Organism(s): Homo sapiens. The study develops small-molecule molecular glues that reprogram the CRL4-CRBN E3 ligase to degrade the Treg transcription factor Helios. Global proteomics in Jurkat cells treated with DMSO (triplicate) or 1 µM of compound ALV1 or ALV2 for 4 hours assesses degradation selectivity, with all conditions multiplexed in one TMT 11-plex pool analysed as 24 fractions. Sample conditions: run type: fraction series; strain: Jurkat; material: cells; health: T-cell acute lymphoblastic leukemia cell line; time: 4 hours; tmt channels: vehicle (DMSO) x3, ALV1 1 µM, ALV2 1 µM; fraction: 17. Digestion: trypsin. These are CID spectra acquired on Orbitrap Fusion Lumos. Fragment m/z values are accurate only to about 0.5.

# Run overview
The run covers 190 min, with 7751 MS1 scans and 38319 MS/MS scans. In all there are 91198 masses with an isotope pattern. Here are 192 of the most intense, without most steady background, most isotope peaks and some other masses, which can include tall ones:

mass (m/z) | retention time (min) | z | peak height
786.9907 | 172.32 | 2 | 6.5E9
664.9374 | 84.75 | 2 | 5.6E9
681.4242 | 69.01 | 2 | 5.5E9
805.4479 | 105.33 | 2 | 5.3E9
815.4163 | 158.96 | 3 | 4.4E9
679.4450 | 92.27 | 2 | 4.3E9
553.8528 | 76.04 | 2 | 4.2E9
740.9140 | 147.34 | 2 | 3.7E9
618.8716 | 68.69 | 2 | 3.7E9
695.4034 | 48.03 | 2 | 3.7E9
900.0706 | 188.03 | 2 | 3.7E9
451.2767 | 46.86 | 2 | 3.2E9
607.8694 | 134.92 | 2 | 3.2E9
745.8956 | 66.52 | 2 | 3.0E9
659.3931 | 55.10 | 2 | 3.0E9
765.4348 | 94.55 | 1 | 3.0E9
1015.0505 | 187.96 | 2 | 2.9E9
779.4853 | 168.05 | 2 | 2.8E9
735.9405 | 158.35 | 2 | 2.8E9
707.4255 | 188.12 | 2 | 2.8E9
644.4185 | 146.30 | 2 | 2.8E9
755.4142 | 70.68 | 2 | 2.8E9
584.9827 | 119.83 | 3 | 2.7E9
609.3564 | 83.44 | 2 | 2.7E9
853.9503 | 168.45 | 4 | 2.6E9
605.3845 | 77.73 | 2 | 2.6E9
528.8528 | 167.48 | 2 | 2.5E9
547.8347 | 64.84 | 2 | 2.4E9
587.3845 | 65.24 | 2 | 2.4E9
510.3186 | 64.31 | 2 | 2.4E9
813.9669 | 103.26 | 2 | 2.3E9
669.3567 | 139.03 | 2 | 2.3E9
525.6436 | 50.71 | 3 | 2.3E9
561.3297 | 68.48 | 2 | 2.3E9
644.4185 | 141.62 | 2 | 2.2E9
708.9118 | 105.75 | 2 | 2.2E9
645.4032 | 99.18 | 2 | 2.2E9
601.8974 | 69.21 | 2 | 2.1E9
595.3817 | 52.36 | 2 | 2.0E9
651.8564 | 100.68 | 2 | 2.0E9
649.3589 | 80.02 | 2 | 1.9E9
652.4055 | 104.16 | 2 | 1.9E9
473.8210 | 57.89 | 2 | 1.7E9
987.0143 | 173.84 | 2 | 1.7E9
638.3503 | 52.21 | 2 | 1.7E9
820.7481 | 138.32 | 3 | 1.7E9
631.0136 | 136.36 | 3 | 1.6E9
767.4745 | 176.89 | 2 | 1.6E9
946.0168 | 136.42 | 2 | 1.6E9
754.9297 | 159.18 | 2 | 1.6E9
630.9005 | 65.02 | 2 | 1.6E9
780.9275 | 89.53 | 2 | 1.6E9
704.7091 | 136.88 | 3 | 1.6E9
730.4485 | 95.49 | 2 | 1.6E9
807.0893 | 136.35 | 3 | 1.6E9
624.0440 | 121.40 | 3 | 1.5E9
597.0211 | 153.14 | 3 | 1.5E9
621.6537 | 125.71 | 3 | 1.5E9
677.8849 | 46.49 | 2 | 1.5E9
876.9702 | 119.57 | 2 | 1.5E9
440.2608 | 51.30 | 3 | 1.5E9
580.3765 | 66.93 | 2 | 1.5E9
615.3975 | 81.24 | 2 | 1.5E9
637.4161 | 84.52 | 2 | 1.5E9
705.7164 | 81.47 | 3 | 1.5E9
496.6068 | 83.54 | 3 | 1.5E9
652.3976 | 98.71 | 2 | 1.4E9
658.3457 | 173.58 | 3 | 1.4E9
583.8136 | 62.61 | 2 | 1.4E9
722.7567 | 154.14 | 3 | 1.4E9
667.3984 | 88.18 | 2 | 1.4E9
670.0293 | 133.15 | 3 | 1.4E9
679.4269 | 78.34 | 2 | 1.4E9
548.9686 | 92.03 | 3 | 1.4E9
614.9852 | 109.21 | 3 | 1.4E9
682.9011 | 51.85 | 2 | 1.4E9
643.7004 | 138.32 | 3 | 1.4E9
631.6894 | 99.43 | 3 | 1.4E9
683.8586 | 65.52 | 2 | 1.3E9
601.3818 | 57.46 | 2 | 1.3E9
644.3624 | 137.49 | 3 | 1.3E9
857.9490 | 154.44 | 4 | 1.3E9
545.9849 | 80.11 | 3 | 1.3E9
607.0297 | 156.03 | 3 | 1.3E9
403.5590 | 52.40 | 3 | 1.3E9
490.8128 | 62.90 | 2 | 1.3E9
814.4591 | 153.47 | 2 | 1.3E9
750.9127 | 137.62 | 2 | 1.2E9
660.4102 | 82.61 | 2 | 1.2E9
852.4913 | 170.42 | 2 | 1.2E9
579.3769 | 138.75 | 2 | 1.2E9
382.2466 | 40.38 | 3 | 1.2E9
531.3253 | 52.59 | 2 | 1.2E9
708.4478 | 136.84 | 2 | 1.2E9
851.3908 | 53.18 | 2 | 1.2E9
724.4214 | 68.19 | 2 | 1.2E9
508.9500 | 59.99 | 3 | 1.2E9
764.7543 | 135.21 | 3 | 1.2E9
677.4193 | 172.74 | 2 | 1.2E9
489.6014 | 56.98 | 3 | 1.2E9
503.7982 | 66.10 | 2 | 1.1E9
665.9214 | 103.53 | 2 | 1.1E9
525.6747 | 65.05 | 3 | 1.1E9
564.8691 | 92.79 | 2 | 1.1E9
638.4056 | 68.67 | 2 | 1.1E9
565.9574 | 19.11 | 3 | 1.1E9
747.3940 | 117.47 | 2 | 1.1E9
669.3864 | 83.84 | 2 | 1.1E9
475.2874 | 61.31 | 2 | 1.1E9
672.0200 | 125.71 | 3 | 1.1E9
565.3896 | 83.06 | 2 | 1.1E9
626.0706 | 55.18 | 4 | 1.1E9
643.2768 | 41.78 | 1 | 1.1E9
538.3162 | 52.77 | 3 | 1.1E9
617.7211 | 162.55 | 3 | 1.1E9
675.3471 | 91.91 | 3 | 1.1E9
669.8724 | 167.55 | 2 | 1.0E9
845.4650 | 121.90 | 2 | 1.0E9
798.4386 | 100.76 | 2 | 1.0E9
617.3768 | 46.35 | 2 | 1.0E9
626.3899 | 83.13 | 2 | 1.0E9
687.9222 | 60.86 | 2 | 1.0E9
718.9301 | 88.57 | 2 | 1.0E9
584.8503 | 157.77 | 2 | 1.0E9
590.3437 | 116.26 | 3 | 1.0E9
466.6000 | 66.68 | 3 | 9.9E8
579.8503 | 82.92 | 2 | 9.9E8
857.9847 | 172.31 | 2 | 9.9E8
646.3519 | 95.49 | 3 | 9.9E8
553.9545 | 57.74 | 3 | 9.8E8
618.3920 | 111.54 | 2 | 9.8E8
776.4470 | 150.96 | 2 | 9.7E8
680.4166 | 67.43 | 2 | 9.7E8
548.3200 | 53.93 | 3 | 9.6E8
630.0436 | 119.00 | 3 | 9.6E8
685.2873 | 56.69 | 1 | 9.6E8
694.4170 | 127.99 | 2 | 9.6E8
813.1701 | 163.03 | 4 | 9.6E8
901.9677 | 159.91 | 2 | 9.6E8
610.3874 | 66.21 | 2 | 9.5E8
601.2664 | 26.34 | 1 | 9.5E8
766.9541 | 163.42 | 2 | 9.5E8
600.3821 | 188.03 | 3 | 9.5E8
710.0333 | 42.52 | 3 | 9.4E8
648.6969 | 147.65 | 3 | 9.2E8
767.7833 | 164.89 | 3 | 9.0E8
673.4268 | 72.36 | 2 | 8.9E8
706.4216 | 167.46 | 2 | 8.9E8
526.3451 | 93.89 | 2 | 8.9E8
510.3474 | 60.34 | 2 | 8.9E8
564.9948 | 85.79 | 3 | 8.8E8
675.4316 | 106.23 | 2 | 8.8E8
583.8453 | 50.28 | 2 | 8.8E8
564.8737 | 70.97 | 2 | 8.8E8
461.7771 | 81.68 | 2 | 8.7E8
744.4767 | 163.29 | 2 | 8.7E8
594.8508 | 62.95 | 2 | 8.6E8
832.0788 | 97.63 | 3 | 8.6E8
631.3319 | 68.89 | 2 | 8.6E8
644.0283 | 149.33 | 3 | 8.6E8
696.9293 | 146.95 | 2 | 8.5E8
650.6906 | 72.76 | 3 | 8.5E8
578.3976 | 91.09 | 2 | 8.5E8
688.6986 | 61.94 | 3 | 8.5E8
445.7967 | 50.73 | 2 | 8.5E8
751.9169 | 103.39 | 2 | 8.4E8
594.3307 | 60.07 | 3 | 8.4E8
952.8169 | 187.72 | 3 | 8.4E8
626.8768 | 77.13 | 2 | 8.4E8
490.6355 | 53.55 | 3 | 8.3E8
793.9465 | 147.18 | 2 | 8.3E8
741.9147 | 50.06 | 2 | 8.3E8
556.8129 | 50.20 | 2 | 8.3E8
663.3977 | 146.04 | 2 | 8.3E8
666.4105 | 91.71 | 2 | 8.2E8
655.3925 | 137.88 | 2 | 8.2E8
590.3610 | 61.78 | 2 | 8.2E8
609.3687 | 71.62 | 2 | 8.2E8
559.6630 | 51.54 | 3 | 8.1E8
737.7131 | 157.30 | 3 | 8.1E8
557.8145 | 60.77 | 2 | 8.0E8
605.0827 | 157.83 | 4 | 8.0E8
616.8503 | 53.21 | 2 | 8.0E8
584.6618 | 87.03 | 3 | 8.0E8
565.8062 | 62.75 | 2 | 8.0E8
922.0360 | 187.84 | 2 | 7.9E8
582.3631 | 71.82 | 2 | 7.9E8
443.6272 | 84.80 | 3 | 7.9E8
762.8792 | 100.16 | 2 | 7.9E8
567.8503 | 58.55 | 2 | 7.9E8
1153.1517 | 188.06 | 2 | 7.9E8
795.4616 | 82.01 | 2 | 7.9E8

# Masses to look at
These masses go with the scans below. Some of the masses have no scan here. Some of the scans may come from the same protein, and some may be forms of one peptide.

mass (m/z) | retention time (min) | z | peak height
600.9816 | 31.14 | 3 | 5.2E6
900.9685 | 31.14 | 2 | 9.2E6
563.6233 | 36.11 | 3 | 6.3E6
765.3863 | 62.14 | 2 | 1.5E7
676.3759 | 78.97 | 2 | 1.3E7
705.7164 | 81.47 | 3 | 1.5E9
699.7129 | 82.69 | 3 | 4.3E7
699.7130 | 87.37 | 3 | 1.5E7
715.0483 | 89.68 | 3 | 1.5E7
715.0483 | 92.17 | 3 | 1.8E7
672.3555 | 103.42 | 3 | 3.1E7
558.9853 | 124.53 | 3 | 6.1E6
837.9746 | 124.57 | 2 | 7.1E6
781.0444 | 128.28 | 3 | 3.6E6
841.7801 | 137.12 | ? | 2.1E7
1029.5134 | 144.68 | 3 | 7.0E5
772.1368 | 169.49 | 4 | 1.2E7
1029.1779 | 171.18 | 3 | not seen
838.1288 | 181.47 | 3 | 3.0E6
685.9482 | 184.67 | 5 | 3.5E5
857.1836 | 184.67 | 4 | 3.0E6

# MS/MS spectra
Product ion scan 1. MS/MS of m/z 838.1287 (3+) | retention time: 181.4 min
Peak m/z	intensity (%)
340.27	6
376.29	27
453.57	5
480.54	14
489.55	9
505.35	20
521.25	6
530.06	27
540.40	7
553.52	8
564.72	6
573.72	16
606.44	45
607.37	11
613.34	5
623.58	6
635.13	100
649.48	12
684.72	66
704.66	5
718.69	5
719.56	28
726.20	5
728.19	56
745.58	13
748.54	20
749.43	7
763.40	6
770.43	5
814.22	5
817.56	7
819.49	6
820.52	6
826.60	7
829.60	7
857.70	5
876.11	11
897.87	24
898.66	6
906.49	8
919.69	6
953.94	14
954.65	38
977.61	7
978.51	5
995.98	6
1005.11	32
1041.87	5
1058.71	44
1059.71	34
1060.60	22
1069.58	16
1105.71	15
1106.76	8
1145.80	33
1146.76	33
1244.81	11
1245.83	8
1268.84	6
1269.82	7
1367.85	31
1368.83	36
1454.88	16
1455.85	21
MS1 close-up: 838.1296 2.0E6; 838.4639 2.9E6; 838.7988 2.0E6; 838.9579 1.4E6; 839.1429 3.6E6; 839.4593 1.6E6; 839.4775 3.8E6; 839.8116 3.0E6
Proposed peptide: (tmt)-ANSFVGTAQYVSPELLTEK(tmt)
Reliability: almost certain
Source protein: 3-phosphoinositide-dependent protein kinase 1 (PDPK1, O15530) (or a close relative)
Peak identities: {"y1": 376.29, "y2": 505.35, "y3": 606.44, "y4": 719.56, "y7": 1058.71, "y7^2": 530.06, "y8": 1145.80, "y8^2": 573.72, "y9": 1244.81, "y10^2": 704.66, "b4": 649.48, "b5": 748.54, "b7": 906.49, "b8": 977.61, "b8^2": 489.55, "b9": 1105.71, "b9^2": 553.52, "b10": 1268.84, "b10^2": 635.13, "b11": 1367.85, "b11^2": 684.72, "b12": 1454.88, "b12^2": 728.19, "b15^2": 897.87, "b16^2": 953.94, "y3 13C": 607.37, "b5 13C": 749.43, "b8 13C": 978.51, "y7 13C": 1059.71, "y9 13C": 1245.83}

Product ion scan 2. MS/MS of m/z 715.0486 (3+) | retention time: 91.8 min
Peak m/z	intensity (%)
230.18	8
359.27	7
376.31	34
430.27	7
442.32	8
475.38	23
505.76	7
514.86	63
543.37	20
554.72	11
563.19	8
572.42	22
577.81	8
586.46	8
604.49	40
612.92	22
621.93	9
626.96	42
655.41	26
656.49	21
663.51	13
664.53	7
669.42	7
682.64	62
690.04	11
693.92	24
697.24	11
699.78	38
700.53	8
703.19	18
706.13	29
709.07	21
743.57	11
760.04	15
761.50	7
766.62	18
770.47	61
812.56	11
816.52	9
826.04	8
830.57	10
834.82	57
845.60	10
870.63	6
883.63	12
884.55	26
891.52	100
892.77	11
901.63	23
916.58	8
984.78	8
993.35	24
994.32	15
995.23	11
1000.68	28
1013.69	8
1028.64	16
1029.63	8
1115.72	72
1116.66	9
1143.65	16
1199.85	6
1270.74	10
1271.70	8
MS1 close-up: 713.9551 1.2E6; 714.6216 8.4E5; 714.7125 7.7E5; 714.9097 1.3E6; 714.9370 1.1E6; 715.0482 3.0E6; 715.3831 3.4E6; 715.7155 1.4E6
Proposed peptide: (tmt)-EALLSSAVDHGS(fo)DEVK(tmt)
Reliability: highly likely
Source protein: T-complex protein 1 subunit beta (CCT2, P78371)
Peak identities: {"y1": 376.31, "y2": 475.38, "y3": 604.49, "y6": 891.52, "y7": 1028.64, "y7^2": 514.86, "y8": 1143.65, "y8^2": 572.42, "y9^2": 621.93, "b1": 359.27, "b2": 430.27, "b3": 543.37, "b5": 743.57, "b6": 830.57, "b7": 901.63, "b8": 1000.68, "b9": 1115.72, "b10^2": 626.96, "b11^2": 655.41, "b13^2": 770.47, "b14^2": 834.82, "y3-H2O": 586.46, "y5-H2O": 816.52, "y9-H2O^2": 612.92, "b6-H2O": 812.56, "b7-H2O": 883.63, "b13-H2O^2": 761.50, "b14-H2O^2": 826.04, "prec-H2O^3": 709.07, "y7 13C": 1029.63, "b9 13C": 1116.66}

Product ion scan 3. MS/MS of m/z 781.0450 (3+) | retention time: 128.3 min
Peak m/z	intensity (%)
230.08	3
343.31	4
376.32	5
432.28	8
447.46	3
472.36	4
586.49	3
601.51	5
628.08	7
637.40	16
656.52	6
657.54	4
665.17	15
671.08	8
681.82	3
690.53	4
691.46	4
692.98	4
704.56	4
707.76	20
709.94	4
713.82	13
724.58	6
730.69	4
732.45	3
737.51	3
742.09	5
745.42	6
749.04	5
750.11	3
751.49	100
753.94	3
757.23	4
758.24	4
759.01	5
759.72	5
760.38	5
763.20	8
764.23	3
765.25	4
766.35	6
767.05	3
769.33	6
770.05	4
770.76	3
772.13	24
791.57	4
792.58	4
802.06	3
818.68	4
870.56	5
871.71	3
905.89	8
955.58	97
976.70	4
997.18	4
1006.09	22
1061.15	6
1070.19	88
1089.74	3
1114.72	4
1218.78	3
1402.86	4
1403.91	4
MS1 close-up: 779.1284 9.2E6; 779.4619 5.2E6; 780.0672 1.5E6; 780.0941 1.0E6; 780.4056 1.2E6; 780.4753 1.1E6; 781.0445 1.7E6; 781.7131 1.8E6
Proposed peptide: (tmt)-TVYGGGC(cam)SEM(ox)LMAHAVTQLA
Reliability: about even
Other contenders: (tmt)-TVYGGGC(cam)SEMLM(ox)AHAVTQLA (less likely)
Source protein: T-complex protein 1 subunit beta (CCT2, P78371), if the peptide is right
Peak identities for the leading candidate: {"y4": 432.28, "y11^2": 601.51, "b12^2": 766.35, "b13^2": 802.06, "b14^2": 870.56, "b15^2": 905.89, "b16^2": 955.58, "b18^2": 1070.19, "y19^2 or b17^2": 1006.09}

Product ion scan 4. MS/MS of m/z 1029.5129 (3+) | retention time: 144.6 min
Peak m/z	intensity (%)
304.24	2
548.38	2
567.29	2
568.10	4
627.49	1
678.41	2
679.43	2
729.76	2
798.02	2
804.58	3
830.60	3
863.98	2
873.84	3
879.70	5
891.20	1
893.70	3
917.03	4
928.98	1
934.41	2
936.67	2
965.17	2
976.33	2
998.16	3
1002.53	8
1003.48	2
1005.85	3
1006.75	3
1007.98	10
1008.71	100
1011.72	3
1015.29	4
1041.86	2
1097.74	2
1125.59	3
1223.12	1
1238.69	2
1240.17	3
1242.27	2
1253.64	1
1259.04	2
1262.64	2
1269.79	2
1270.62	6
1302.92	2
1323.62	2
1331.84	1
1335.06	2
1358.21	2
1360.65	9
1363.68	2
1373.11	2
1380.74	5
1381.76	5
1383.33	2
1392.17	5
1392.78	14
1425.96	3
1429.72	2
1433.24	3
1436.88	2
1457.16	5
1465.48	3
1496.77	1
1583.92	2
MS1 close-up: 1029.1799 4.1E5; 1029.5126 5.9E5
Proposed peptide: (tmt)-LMAAM(ox)EIFTAQQQEDIK(tmt)DEDER selected as M+1
Reliability: less likely
Other contenders: (tmt)-LM(ox)AAMEIFTAQQQEDIK(tmt)DEDER selected as M+1 (less likely)
Source protein: FAS-associated factor 1 (FAF1, Q9UNN5), if the peptide is right
Peak identities for the leading candidate: {"y2": 304.24, "y4": 548.38, "y13^2": 917.03, "y16^2": 1097.74, "y6-H2O": 1002.53, "y9-NH3": 1360.65}

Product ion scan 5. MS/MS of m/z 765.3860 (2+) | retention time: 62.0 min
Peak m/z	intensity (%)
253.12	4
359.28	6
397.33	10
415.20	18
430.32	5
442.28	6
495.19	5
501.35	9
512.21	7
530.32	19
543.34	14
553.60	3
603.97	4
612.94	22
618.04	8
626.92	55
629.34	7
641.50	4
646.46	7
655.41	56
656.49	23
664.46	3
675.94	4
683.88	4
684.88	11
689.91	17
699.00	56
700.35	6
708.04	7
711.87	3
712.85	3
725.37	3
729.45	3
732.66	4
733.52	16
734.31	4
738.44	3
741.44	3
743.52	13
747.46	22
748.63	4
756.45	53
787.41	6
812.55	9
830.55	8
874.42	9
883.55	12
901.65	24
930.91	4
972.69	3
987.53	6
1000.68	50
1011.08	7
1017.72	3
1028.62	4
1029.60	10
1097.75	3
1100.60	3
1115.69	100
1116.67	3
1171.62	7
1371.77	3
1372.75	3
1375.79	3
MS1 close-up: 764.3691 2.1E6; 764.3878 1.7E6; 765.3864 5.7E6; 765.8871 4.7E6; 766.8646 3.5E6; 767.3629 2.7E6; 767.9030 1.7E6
Relative to scan 2, this peptide measures about 613.37 Da lighter. Recurring here: scan 2's b3, b5, b6, b7, b8, b9, b10^2 and b11^2. Moved by the same mass: that scan's y7 to 415.20 (y4 here), y8 to 530.32 (y5 here).
Proposed peptide: (tmt)-EALLSSAVDHGSD
Reliability: almost certain
Source protein: T-complex protein 1 subunit beta (CCT2, P78371)
Peak identities: {"y4": 415.20, "y5": 530.32, "y6": 629.34, "y7": 700.35, "y8": 787.41, "y9": 874.42, "y10": 987.53, "y11": 1100.60, "y12": 1171.62, "b1": 359.28, "b2": 430.32, "b3": 543.34, "b4": 656.49, "b5": 743.52, "b6": 830.55, "b7": 901.65, "b8": 1000.68, "b9": 1115.69, "b10^2": 626.92, "b11^2": 655.41, "b12^2": 699.00, "y5-H2O": 512.21, "b6-H2O": 812.55, "b7-H2O": 883.55, "b9-H2O": 1097.75, "b12-H2O^2": 689.91, "a8": 972.69, "prec-H2O^2": 756.45, "b9 13C": 1116.67}

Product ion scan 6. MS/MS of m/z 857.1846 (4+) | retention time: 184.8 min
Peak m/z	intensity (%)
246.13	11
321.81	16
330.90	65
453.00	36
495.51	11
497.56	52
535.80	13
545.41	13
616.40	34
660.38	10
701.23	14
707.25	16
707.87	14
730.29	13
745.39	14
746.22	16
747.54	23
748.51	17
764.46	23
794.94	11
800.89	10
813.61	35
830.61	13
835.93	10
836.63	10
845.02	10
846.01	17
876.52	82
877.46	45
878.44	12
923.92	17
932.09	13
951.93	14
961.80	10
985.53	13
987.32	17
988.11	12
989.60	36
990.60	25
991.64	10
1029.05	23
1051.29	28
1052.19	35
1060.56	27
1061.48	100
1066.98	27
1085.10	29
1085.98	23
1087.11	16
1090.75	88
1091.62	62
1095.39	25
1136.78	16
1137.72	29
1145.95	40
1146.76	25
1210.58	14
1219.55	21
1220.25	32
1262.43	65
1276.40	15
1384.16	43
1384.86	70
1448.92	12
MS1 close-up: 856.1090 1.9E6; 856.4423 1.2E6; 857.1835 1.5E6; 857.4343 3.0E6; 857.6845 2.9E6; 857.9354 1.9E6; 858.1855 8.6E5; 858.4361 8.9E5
Proposed peptide: (tmt)-LMAAMEIFTAQQQEDIK(tmt)DEDEREAR
Reliability: almost certain
Source protein: FAS-associated factor 1 (FAF1, Q9UNN5)
Peak identities: {"y2": 246.13, "y5": 660.38, "y5^2": 330.90, "y7^2": 453.00, "y16^2": 1095.39, "y17^2": 1145.95, "y17^3": 764.46, "b3": 545.41, "b4": 616.40, "b5": 747.54, "b6": 876.52, "b7": 989.60, "b7^2": 495.51, "b20^2": 1384.16, "b8 or y17-H2O^2": 1136.78, "y18^2 or b9-H2O": 1219.55, "b6 13C": 877.46, "b7 13C": 990.60}

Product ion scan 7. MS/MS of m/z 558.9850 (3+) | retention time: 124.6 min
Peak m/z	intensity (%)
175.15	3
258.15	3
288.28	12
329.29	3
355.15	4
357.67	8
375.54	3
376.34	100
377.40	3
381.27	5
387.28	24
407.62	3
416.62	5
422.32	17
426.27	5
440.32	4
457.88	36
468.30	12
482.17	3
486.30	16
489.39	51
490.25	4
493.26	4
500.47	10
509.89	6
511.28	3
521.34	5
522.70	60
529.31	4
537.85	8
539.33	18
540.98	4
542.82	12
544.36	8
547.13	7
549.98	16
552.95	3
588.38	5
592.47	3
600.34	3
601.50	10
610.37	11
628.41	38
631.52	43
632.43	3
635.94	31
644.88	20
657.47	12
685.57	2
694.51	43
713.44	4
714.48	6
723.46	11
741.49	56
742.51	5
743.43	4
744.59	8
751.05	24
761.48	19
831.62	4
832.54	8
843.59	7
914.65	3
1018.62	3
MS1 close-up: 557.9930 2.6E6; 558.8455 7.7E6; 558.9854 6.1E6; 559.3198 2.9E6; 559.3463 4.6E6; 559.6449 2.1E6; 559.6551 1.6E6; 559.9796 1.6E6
Proposed peptide: (tmt)-SGVALGEAC(cam)TIVLR
Reliability: highly likely
Source protein: T-complex protein 1 subunit beta (CCT2, P78371)
Peak identities: {"y1": 175.15, "y2": 288.28, "y3": 387.28, "y4": 500.47, "y5": 601.50, "y6": 761.48, "y6^2": 381.27, "y7": 832.54, "y9": 1018.62, "y9^2": 509.89, "b4": 544.36, "b5": 657.47, "b6": 714.48, "b7": 843.59, "b7^2": 422.32, "b8": 914.65, "b8^2": 457.88, "b9^2": 537.85, "b10^2": 588.38, "b11^2": 644.88, "b12^2": 694.51, "b13^2": 751.05, "b11-H2O^2": 635.94}

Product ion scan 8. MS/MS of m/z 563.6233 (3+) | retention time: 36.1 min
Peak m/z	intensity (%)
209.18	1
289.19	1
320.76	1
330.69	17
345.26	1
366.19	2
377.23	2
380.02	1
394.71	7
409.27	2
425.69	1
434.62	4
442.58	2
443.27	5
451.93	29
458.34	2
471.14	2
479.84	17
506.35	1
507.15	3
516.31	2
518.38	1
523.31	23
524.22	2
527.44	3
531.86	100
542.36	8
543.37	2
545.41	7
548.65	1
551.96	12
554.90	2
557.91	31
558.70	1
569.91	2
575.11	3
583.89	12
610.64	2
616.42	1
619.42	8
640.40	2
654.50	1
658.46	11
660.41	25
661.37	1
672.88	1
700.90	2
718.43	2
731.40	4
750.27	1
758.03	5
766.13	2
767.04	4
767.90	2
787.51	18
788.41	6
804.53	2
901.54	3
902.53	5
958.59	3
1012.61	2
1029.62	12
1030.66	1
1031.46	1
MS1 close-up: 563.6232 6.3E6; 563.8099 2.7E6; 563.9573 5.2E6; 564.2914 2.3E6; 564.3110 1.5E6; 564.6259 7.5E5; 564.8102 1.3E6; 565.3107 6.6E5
Proposed peptide: (tmt)-DLSLENGAHAYNR
Reliability: almost certain
Source protein: DNA (cytosine-5)-methyltransferase 1 (DNMT1, P26358)
Peak identities: {"y4": 523.31, "y5": 660.41, "y5^2": 330.69, "y6": 731.40, "y7^2": 394.71, "y8": 902.53, "y8^2": 451.93, "b3": 545.41, "b4": 658.46, "b5": 787.51, "b6": 901.54, "b7": 958.59, "b7^2": 479.84, "b8": 1029.62, "b9^2": 583.89, "b10^2": 619.42, "b11^2": 700.90, "b12^2": 758.03, "b3-H2O": 527.44, "b4-H2O": 640.40, "prec-H2O^3": 557.91, "y4 13C": 524.22, "y5 13C": 661.37, "b8 13C": 1030.66}

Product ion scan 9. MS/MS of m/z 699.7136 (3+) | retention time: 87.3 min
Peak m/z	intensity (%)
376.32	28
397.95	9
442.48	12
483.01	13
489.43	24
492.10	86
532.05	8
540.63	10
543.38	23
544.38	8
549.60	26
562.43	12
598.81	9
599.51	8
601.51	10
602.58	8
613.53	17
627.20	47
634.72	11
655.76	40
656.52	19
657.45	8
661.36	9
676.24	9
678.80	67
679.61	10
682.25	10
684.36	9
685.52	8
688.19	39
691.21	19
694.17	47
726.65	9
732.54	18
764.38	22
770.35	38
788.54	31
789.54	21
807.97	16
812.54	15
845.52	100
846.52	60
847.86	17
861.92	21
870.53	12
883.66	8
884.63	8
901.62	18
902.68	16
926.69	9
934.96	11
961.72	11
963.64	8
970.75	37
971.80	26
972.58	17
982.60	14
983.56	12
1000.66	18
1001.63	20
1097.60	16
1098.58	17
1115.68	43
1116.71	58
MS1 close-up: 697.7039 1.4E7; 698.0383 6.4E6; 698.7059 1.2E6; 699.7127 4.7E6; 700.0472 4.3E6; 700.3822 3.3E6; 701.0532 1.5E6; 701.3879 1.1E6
Relative to scan 2, the neutral mass is about 46.01 Da lighter. The peaks in common include scan 2's b3, b7, b8, b9, b10^2, b11^2 and y1. Shifted by that mass, divided by the ion's charge: that scan's y6 to 845.52, y7 to 982.60, y8 to 1097.60, y9^2 to 598.81.
Proposed peptide: (tmt)-EALLSSAVDHGSD(-h2o)EVK(tmt)
Reliability: about even
Other contenders: (tmt)-EALLSSAVDHGSDE(-h2o)VK(tmt) (less likely); (tmt)-EALLSSAVDHGS(-h2o)DEVK(tmt) (less likely)
Source protein: T-complex protein 1 subunit beta (CCT2, P78371)
Peak identities for the leading candidate: {"y1": 376.32, "y5": 788.54, "y6": 845.52, "y7": 982.60, "y8": 1097.60, "y9^2": 598.81, "y10^2": 634.72, "b3": 543.38, "b7": 901.62, "b8": 1000.66, "b9": 1115.68, "b10^2": 627.20, "b11^2": 655.76, "b7-H2O": 883.66, "b7-NH3": 884.63, "b8-H2O^2 or y7^2": 492.10, "y8^2 or b9-H2O^2": 549.60, "b3 13C": 544.38, "y6 13C": 846.52}

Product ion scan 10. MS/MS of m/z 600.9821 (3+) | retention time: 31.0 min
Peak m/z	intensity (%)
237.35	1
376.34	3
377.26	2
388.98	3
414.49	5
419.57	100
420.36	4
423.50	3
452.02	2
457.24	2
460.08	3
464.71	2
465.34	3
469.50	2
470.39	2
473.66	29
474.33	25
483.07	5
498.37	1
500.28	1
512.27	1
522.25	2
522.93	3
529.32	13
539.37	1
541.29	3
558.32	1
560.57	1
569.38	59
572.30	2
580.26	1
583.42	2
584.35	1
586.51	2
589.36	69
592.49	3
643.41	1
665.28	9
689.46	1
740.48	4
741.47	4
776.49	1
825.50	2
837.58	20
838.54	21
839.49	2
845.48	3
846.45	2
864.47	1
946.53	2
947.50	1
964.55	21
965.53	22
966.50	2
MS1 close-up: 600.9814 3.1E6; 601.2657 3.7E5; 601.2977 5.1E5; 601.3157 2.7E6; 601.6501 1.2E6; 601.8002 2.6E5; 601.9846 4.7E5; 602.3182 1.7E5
Proposed peptide: (tmt)-TQTESSTPPGIPGGSR
Reliability: almost certain
Source protein: 3-phosphoinositide-dependent protein kinase 1 (PDPK1, O15530) (or a close relative)
Peak identities: {"y4": 376.34, "y8": 740.48, "y9": 837.58, "y9^2": 419.57, "b7": 964.55, "b11^2": 665.28, "y6-NH3": 569.38, "b6-H2O": 845.48}

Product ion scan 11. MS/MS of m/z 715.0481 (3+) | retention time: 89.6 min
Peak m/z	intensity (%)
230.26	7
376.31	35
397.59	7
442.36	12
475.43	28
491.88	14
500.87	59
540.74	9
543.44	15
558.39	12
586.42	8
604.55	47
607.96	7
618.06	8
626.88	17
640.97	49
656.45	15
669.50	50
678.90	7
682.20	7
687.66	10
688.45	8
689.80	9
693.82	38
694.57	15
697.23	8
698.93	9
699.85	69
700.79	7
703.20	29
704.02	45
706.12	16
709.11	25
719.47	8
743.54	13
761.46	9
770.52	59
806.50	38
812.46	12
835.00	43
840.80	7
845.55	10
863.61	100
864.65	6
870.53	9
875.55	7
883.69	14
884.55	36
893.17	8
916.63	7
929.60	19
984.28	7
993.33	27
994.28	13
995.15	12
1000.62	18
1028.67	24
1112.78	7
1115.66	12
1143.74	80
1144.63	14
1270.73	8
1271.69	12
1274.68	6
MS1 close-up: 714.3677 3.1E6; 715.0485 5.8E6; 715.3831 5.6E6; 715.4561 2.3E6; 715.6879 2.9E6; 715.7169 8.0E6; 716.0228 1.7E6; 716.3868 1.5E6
The same precursor as scan 2, but 2 min earlier. A modification may sit on another residue here, which would move the fragments between the two sites. Recurring here: that scan's b3, b5, b13^2, b14^2, y1, y2 and y3.
Proposed peptide: (tmt)-EALLSS(fo)AVDHGSDEVK(tmt)
Reliability: more likely than not
Source protein: T-complex protein 1 subunit beta (CCT2, P78371), if the peptide is right
Peak identities: {"y1": 376.31, "y2": 475.43, "y3": 604.55, "y4": 719.47, "y5": 806.50, "y6": 863.61, "y7": 1000.62, "y7^2": 500.87, "y8": 1115.66, "y8^2": 558.39, "y9^2": 607.96, "y15^2": 893.17, "b3": 543.44, "b4": 656.45, "b5": 743.54, "b7": 929.60, "b8": 1028.67, "b9": 1143.74, "b10^2": 640.97, "b11^2": 669.50, "b13^2": 770.52, "b14^2": 835.00, "b15^2": 884.55, "y3-H2O": 586.42, "y6-H2O": 845.55, "b12-H2O^2": 704.02, "b13-H2O^2": 761.46, "b15-H2O^2": 875.55, "prec-H2O^3": 709.11, "y6 13C": 864.65, "b9 13C": 1144.63}

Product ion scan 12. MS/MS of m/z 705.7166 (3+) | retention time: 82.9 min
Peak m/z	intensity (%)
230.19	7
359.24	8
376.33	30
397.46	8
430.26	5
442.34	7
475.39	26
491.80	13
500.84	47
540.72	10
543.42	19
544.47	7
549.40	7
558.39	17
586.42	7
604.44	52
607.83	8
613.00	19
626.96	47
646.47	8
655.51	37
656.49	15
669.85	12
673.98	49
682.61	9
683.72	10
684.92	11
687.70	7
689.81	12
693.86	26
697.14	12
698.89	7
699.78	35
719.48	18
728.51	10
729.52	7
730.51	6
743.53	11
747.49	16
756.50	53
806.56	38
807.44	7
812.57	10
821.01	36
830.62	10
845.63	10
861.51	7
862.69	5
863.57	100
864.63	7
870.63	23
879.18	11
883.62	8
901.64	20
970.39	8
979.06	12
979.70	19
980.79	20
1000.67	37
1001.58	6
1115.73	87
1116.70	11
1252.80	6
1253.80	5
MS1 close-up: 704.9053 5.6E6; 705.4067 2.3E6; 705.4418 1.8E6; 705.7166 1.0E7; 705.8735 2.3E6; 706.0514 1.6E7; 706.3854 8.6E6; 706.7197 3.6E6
Against scan 2, the neutral mass is about 28.00 Da lighter. Shared peaks include that scan's b5, b6, b7, b10^2, b11^2, y1, y2 and y3. Shifted by that mass, divided by the ion's charge: that scan's b13^2 to 756.50, b14^2 to 821.01, y6 to 863.57, y9^2 to 607.83.
Proposed peptide: (tmt)-EALLSSAVDHGSDEVK(tmt)
Reliability: almost certain
Source protein: T-complex protein 1 subunit beta (CCT2, P78371)
Peak identities: {"y1": 376.33, "y2": 475.39, "y3": 604.44, "y4": 719.48, "y5": 806.56, "y6": 863.57, "y9^2": 607.83, "y15^2": 879.18, "b1": 359.24, "b2": 430.26, "b3": 543.42, "b5": 743.53, "b6": 830.62, "b7": 901.64, "b8^2": 500.84, "b10": 1252.80, "b10^2": 626.96, "b11^2": 655.51, "b12^2": 698.89, "b13^2": 756.50, "b14^2": 821.01, "b15^2": 870.63, "y6-H2O": 845.63, "b6-H2O": 812.57, "b7-H2O": 883.62, "b11-H2O^2": 646.47, "b13-H2O^2": 747.49, "b15-H2O^2": 861.51, "y8^2 or b9^2": 558.39, "y7 or b8": 1000.67, "b9 or y8": 1115.73, "prec-H2O^3": 699.78, "b3 13C": 544.47, "y5 13C": 807.44, "y6 13C": 864.63, "b10 13C": 1253.80}

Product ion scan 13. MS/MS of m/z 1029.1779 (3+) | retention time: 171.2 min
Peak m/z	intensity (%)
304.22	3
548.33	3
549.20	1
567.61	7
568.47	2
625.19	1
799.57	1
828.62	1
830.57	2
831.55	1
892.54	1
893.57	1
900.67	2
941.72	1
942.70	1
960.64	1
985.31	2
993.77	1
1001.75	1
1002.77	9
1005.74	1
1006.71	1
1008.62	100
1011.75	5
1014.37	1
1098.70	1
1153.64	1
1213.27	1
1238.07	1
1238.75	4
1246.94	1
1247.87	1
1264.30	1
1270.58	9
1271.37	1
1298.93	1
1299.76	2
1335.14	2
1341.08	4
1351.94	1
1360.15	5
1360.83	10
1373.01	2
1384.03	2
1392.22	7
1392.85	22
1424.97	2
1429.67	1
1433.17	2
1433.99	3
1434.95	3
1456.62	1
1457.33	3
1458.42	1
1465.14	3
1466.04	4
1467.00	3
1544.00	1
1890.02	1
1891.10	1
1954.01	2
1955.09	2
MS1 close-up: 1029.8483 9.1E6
Proposed peptide: (tmt)-LMAAM(ox)EIFTAQQQEDIK(tmt)DEDER
Reliability: about even
Other contenders: (tmt)-LM(ox)AAMEIFTAQQQEDIK(tmt)DEDER (about even)
Source protein: FAS-associated factor 1 (FAF1, Q9UNN5)
Peak identities for the leading candidate: {"y2": 304.22, "y4": 548.33, "y7^2": 567.61, "y6-H2O": 1002.77, "y9-NH3": 1360.83, "y4 13C": 549.20}

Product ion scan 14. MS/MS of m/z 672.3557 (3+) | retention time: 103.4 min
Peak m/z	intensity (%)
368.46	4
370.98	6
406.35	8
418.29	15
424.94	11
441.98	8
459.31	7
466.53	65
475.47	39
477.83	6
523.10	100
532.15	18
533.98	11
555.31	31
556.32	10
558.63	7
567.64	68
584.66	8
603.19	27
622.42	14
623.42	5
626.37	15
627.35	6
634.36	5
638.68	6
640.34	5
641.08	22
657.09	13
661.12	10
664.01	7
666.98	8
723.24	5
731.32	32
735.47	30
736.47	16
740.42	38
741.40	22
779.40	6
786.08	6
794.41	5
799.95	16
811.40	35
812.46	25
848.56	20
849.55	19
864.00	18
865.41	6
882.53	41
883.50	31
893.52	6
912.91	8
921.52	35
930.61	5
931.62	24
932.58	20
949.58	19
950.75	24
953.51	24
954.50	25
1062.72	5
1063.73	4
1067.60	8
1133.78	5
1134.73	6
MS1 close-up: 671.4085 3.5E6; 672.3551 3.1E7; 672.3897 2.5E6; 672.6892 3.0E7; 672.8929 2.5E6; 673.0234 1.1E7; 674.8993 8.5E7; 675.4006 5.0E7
Proposed peptide: (tmt)-NDYLLTLAAANAHQDR
Reliability: almost certain
Source protein: F-BAR and double SH3 domains protein 2 (FCHSD2, O94868)
Peak identities: {"y3": 418.29, "y4": 555.31, "y5": 626.37, "y6": 740.42, "y6^2": 370.98, "y7": 811.40, "y7^2": 406.35, "y8": 882.53, "y8^2": 441.98, "y9": 953.51, "y10^2": 533.98, "y11^2": 584.66, "y12^2": 641.08, "b2": 459.31, "b3": 622.42, "b4": 735.47, "b5": 848.56, "b5^2": 424.94, "b6": 949.58, "b6^2": 475.47, "b7": 1062.72, "b8": 1133.78, "b8^2": 567.64, "b9^2": 603.19, "b12^2": 731.32, "y7-NH3": 794.41, "y8-NH3": 865.41, "b6-H2O": 931.62, "y4 13C": 556.32, "b3 13C": 623.42, "y5 13C": 627.35, "b4 13C": 736.47, "y6 13C": 741.40, "b7 13C": 1063.73}

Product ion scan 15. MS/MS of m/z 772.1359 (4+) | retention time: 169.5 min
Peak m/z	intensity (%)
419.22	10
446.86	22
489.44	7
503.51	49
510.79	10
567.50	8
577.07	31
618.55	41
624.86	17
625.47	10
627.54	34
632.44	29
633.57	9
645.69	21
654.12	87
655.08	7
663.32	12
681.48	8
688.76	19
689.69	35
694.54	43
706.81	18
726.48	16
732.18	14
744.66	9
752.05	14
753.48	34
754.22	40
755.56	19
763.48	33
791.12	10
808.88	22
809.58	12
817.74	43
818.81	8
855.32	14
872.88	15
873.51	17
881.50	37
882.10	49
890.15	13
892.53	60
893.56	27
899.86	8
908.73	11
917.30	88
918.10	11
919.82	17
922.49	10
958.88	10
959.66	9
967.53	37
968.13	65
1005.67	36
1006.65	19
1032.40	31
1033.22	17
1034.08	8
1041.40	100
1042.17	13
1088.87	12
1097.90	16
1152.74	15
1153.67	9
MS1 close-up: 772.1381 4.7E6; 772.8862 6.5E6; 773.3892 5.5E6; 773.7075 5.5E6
Proposed peptide: (tmt)-LM(ox)AAMEIFTAQQQEDIK(tmt)DEDER
Reliability: highly likely
Other contenders: (tmt)-LMAAM(ox)EIFTAQQQEDIK(tmt)DEDER (less likely)
Source protein: FAS-associated factor 1 (FAF1, Q9UNN5)
Peak identities for the leading candidate: {"y3": 419.22, "y5": 663.32, "y6^2": 510.79, "y7^2": 567.50, "y8^2": 624.86, "y10^2": 753.48, "y11^2": 817.74, "y12^2": 881.50, "y13^2": 917.30, "y14^2": 967.53, "y15^2": 1041.40, "y15^3": 694.54, "y16^2": 1097.90, "b4": 632.44, "b5": 763.48, "b6": 892.53, "b7": 1005.67, "b8": 1152.74, "b12^2": 791.12, "b13^2": 855.32, "b14^2": 919.82, "b4 13C": 633.57, "b6 13C": 893.56, "b7 13C": 1006.65, "b8 13C": 1153.67}

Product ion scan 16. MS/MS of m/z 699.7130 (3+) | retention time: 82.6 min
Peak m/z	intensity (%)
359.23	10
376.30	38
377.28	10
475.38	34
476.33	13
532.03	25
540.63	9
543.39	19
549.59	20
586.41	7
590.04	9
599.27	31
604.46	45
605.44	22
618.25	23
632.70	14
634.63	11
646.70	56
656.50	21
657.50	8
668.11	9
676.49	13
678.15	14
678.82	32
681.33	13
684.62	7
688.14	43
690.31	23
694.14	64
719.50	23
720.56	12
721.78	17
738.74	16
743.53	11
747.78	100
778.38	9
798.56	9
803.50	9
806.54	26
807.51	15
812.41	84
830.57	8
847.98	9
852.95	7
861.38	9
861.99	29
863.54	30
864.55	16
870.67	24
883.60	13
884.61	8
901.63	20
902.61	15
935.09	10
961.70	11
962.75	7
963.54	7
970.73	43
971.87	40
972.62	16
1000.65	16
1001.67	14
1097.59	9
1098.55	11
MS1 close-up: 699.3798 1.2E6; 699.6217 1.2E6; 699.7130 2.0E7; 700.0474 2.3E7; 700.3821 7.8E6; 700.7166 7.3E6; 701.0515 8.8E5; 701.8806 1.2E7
Against scan 12, the neutral mass is about 18.01 Da lighter. The peaks in common include scan 12's b6, b7, y1, y2, y3, y4, y5 and y6. Shifted by that mass, divided by the ion's charge: that scan's b10^2 to 618.25, b11^2 to 646.70, b13^2 to 747.78, y9^2 to 599.27.
Proposed peptide: (tmt)-EALLSSAVD(-h2o)HGSDEVK(tmt)
Reliability: more likely than not
Source protein: T-complex protein 1 subunit beta (CCT2, P78371), if the peptide is right
Peak identities: {"y1": 376.30, "y2": 475.38, "y3": 604.46, "y4": 719.50, "y5": 806.54, "y6": 863.54, "y9^2": 599.27, "y10^2": 634.63, "y11^2": 678.15, "b3": 543.39, "b4": 656.50, "b5": 743.53, "b6": 830.57, "b7": 901.63, "b10^2": 618.25, "b11^2": 646.70, "b13^2": 747.78, "y3-H2O": 586.41, "b7-H2O": 883.60, "y8^2 or b9^2": 549.59, "b8 or y7": 1000.65, "y8 or b9": 1097.59, "prec-H2O^3": 694.14, "y1 13C": 377.28, "y2 13C": 476.33, "y3 13C": 605.44, "b4 13C": 657.50, "y4 13C": 720.56, "y5 13C": 807.51, "y6 13C": 864.55, "b7-H2O 13C": 884.61}

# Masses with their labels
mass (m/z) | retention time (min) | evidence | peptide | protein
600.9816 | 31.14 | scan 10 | (tmt)-TQTESSTPPGIPGGSR | PDPK1 (or a close relative)
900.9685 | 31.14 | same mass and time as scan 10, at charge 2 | (tmt)-TQTESSTPPGIPGGSR | PDPK1 (or a close relative)
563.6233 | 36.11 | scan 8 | (tmt)-DLSLENGAHAYNR | DNMT1
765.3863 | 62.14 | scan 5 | (tmt)-EALLSSAVDHGSD | CCT2
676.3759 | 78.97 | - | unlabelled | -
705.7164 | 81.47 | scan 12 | (tmt)-EALLSSAVDHGSDEVK(tmt) | CCT2
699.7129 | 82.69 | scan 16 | (tmt)-EALLSSAVD(-h2o)HGSDEVK(tmt) (uncertain) | CCT2, if the peptide is right
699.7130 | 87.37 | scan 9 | (tmt)-EALLSSAVDHGSD(-h2o)EVK(tmt) (site uncertain) | CCT2
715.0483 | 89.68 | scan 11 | (tmt)-EALLSS(fo)AVDHGSDEVK(tmt) (uncertain) | CCT2, if the peptide is right
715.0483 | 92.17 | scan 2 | (tmt)-EALLSSAVDHGS(fo)DEVK(tmt) | CCT2
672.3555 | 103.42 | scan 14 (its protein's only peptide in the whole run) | (tmt)-NDYLLTLAAANAHQDR | FCHSD2 (rests on one peptide)
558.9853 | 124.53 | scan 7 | (tmt)-SGVALGEAC(cam)TIVLR | CCT2
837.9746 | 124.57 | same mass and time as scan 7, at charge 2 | (tmt)-SGVALGEAC(cam)TIVLR | CCT2
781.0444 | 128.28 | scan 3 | (tmt)-TVYGGGC(cam)SEM(ox)LMAHAVTQLA (uncertain) | CCT2, if the peptide is right
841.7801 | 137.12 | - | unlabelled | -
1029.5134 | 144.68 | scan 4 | (tmt)-LMAAM(ox)EIFTAQQQEDIK(tmt)DEDER selected as M+1 (only a guess) | FAF1, if the peptide is right
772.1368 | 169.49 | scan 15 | (tmt)-LM(ox)AAMEIFTAQQQEDIK(tmt)DEDER (site uncertain) | FAF1
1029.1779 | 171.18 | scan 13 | (tmt)-LMAAM(ox)EIFTAQQQEDIK(tmt)DEDER (site uncertain) | FAF1
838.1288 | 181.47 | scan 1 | (tmt)-ANSFVGTAQYVSPELLTEK(tmt) | PDPK1 (or a close relative)
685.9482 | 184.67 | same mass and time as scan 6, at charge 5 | (tmt)-LMAAMEIFTAQQQEDIK(tmt)DEDEREAR | FAF1
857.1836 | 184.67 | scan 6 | (tmt)-LMAAMEIFTAQQQEDIK(tmt)DEDEREAR | FAF1

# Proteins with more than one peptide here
- Scans 1 and 10: 2 peptides of 3-phosphoinositide-dependent protein kinase 1 (PDPK1, O15530). These scans cover residues 31-46 and 239-257 of its 556 residues. Each could also come from a close relative.
- Scans 2, 5, 7, 9 and 12: 3 peptides of T-complex protein 1 subunit beta (CCT2, P78371). These scans cover residues 139-154 and 363-376 of its 535 residues. Scans 3, 11 and 16 may belong here too.
- Scans 6, 13 and 15: 2 peptides of FAS-associated factor 1 (FAF1, Q9UNN5). These scans cover residues 480-504 of its 650 residues. Scan 4 may belong here too.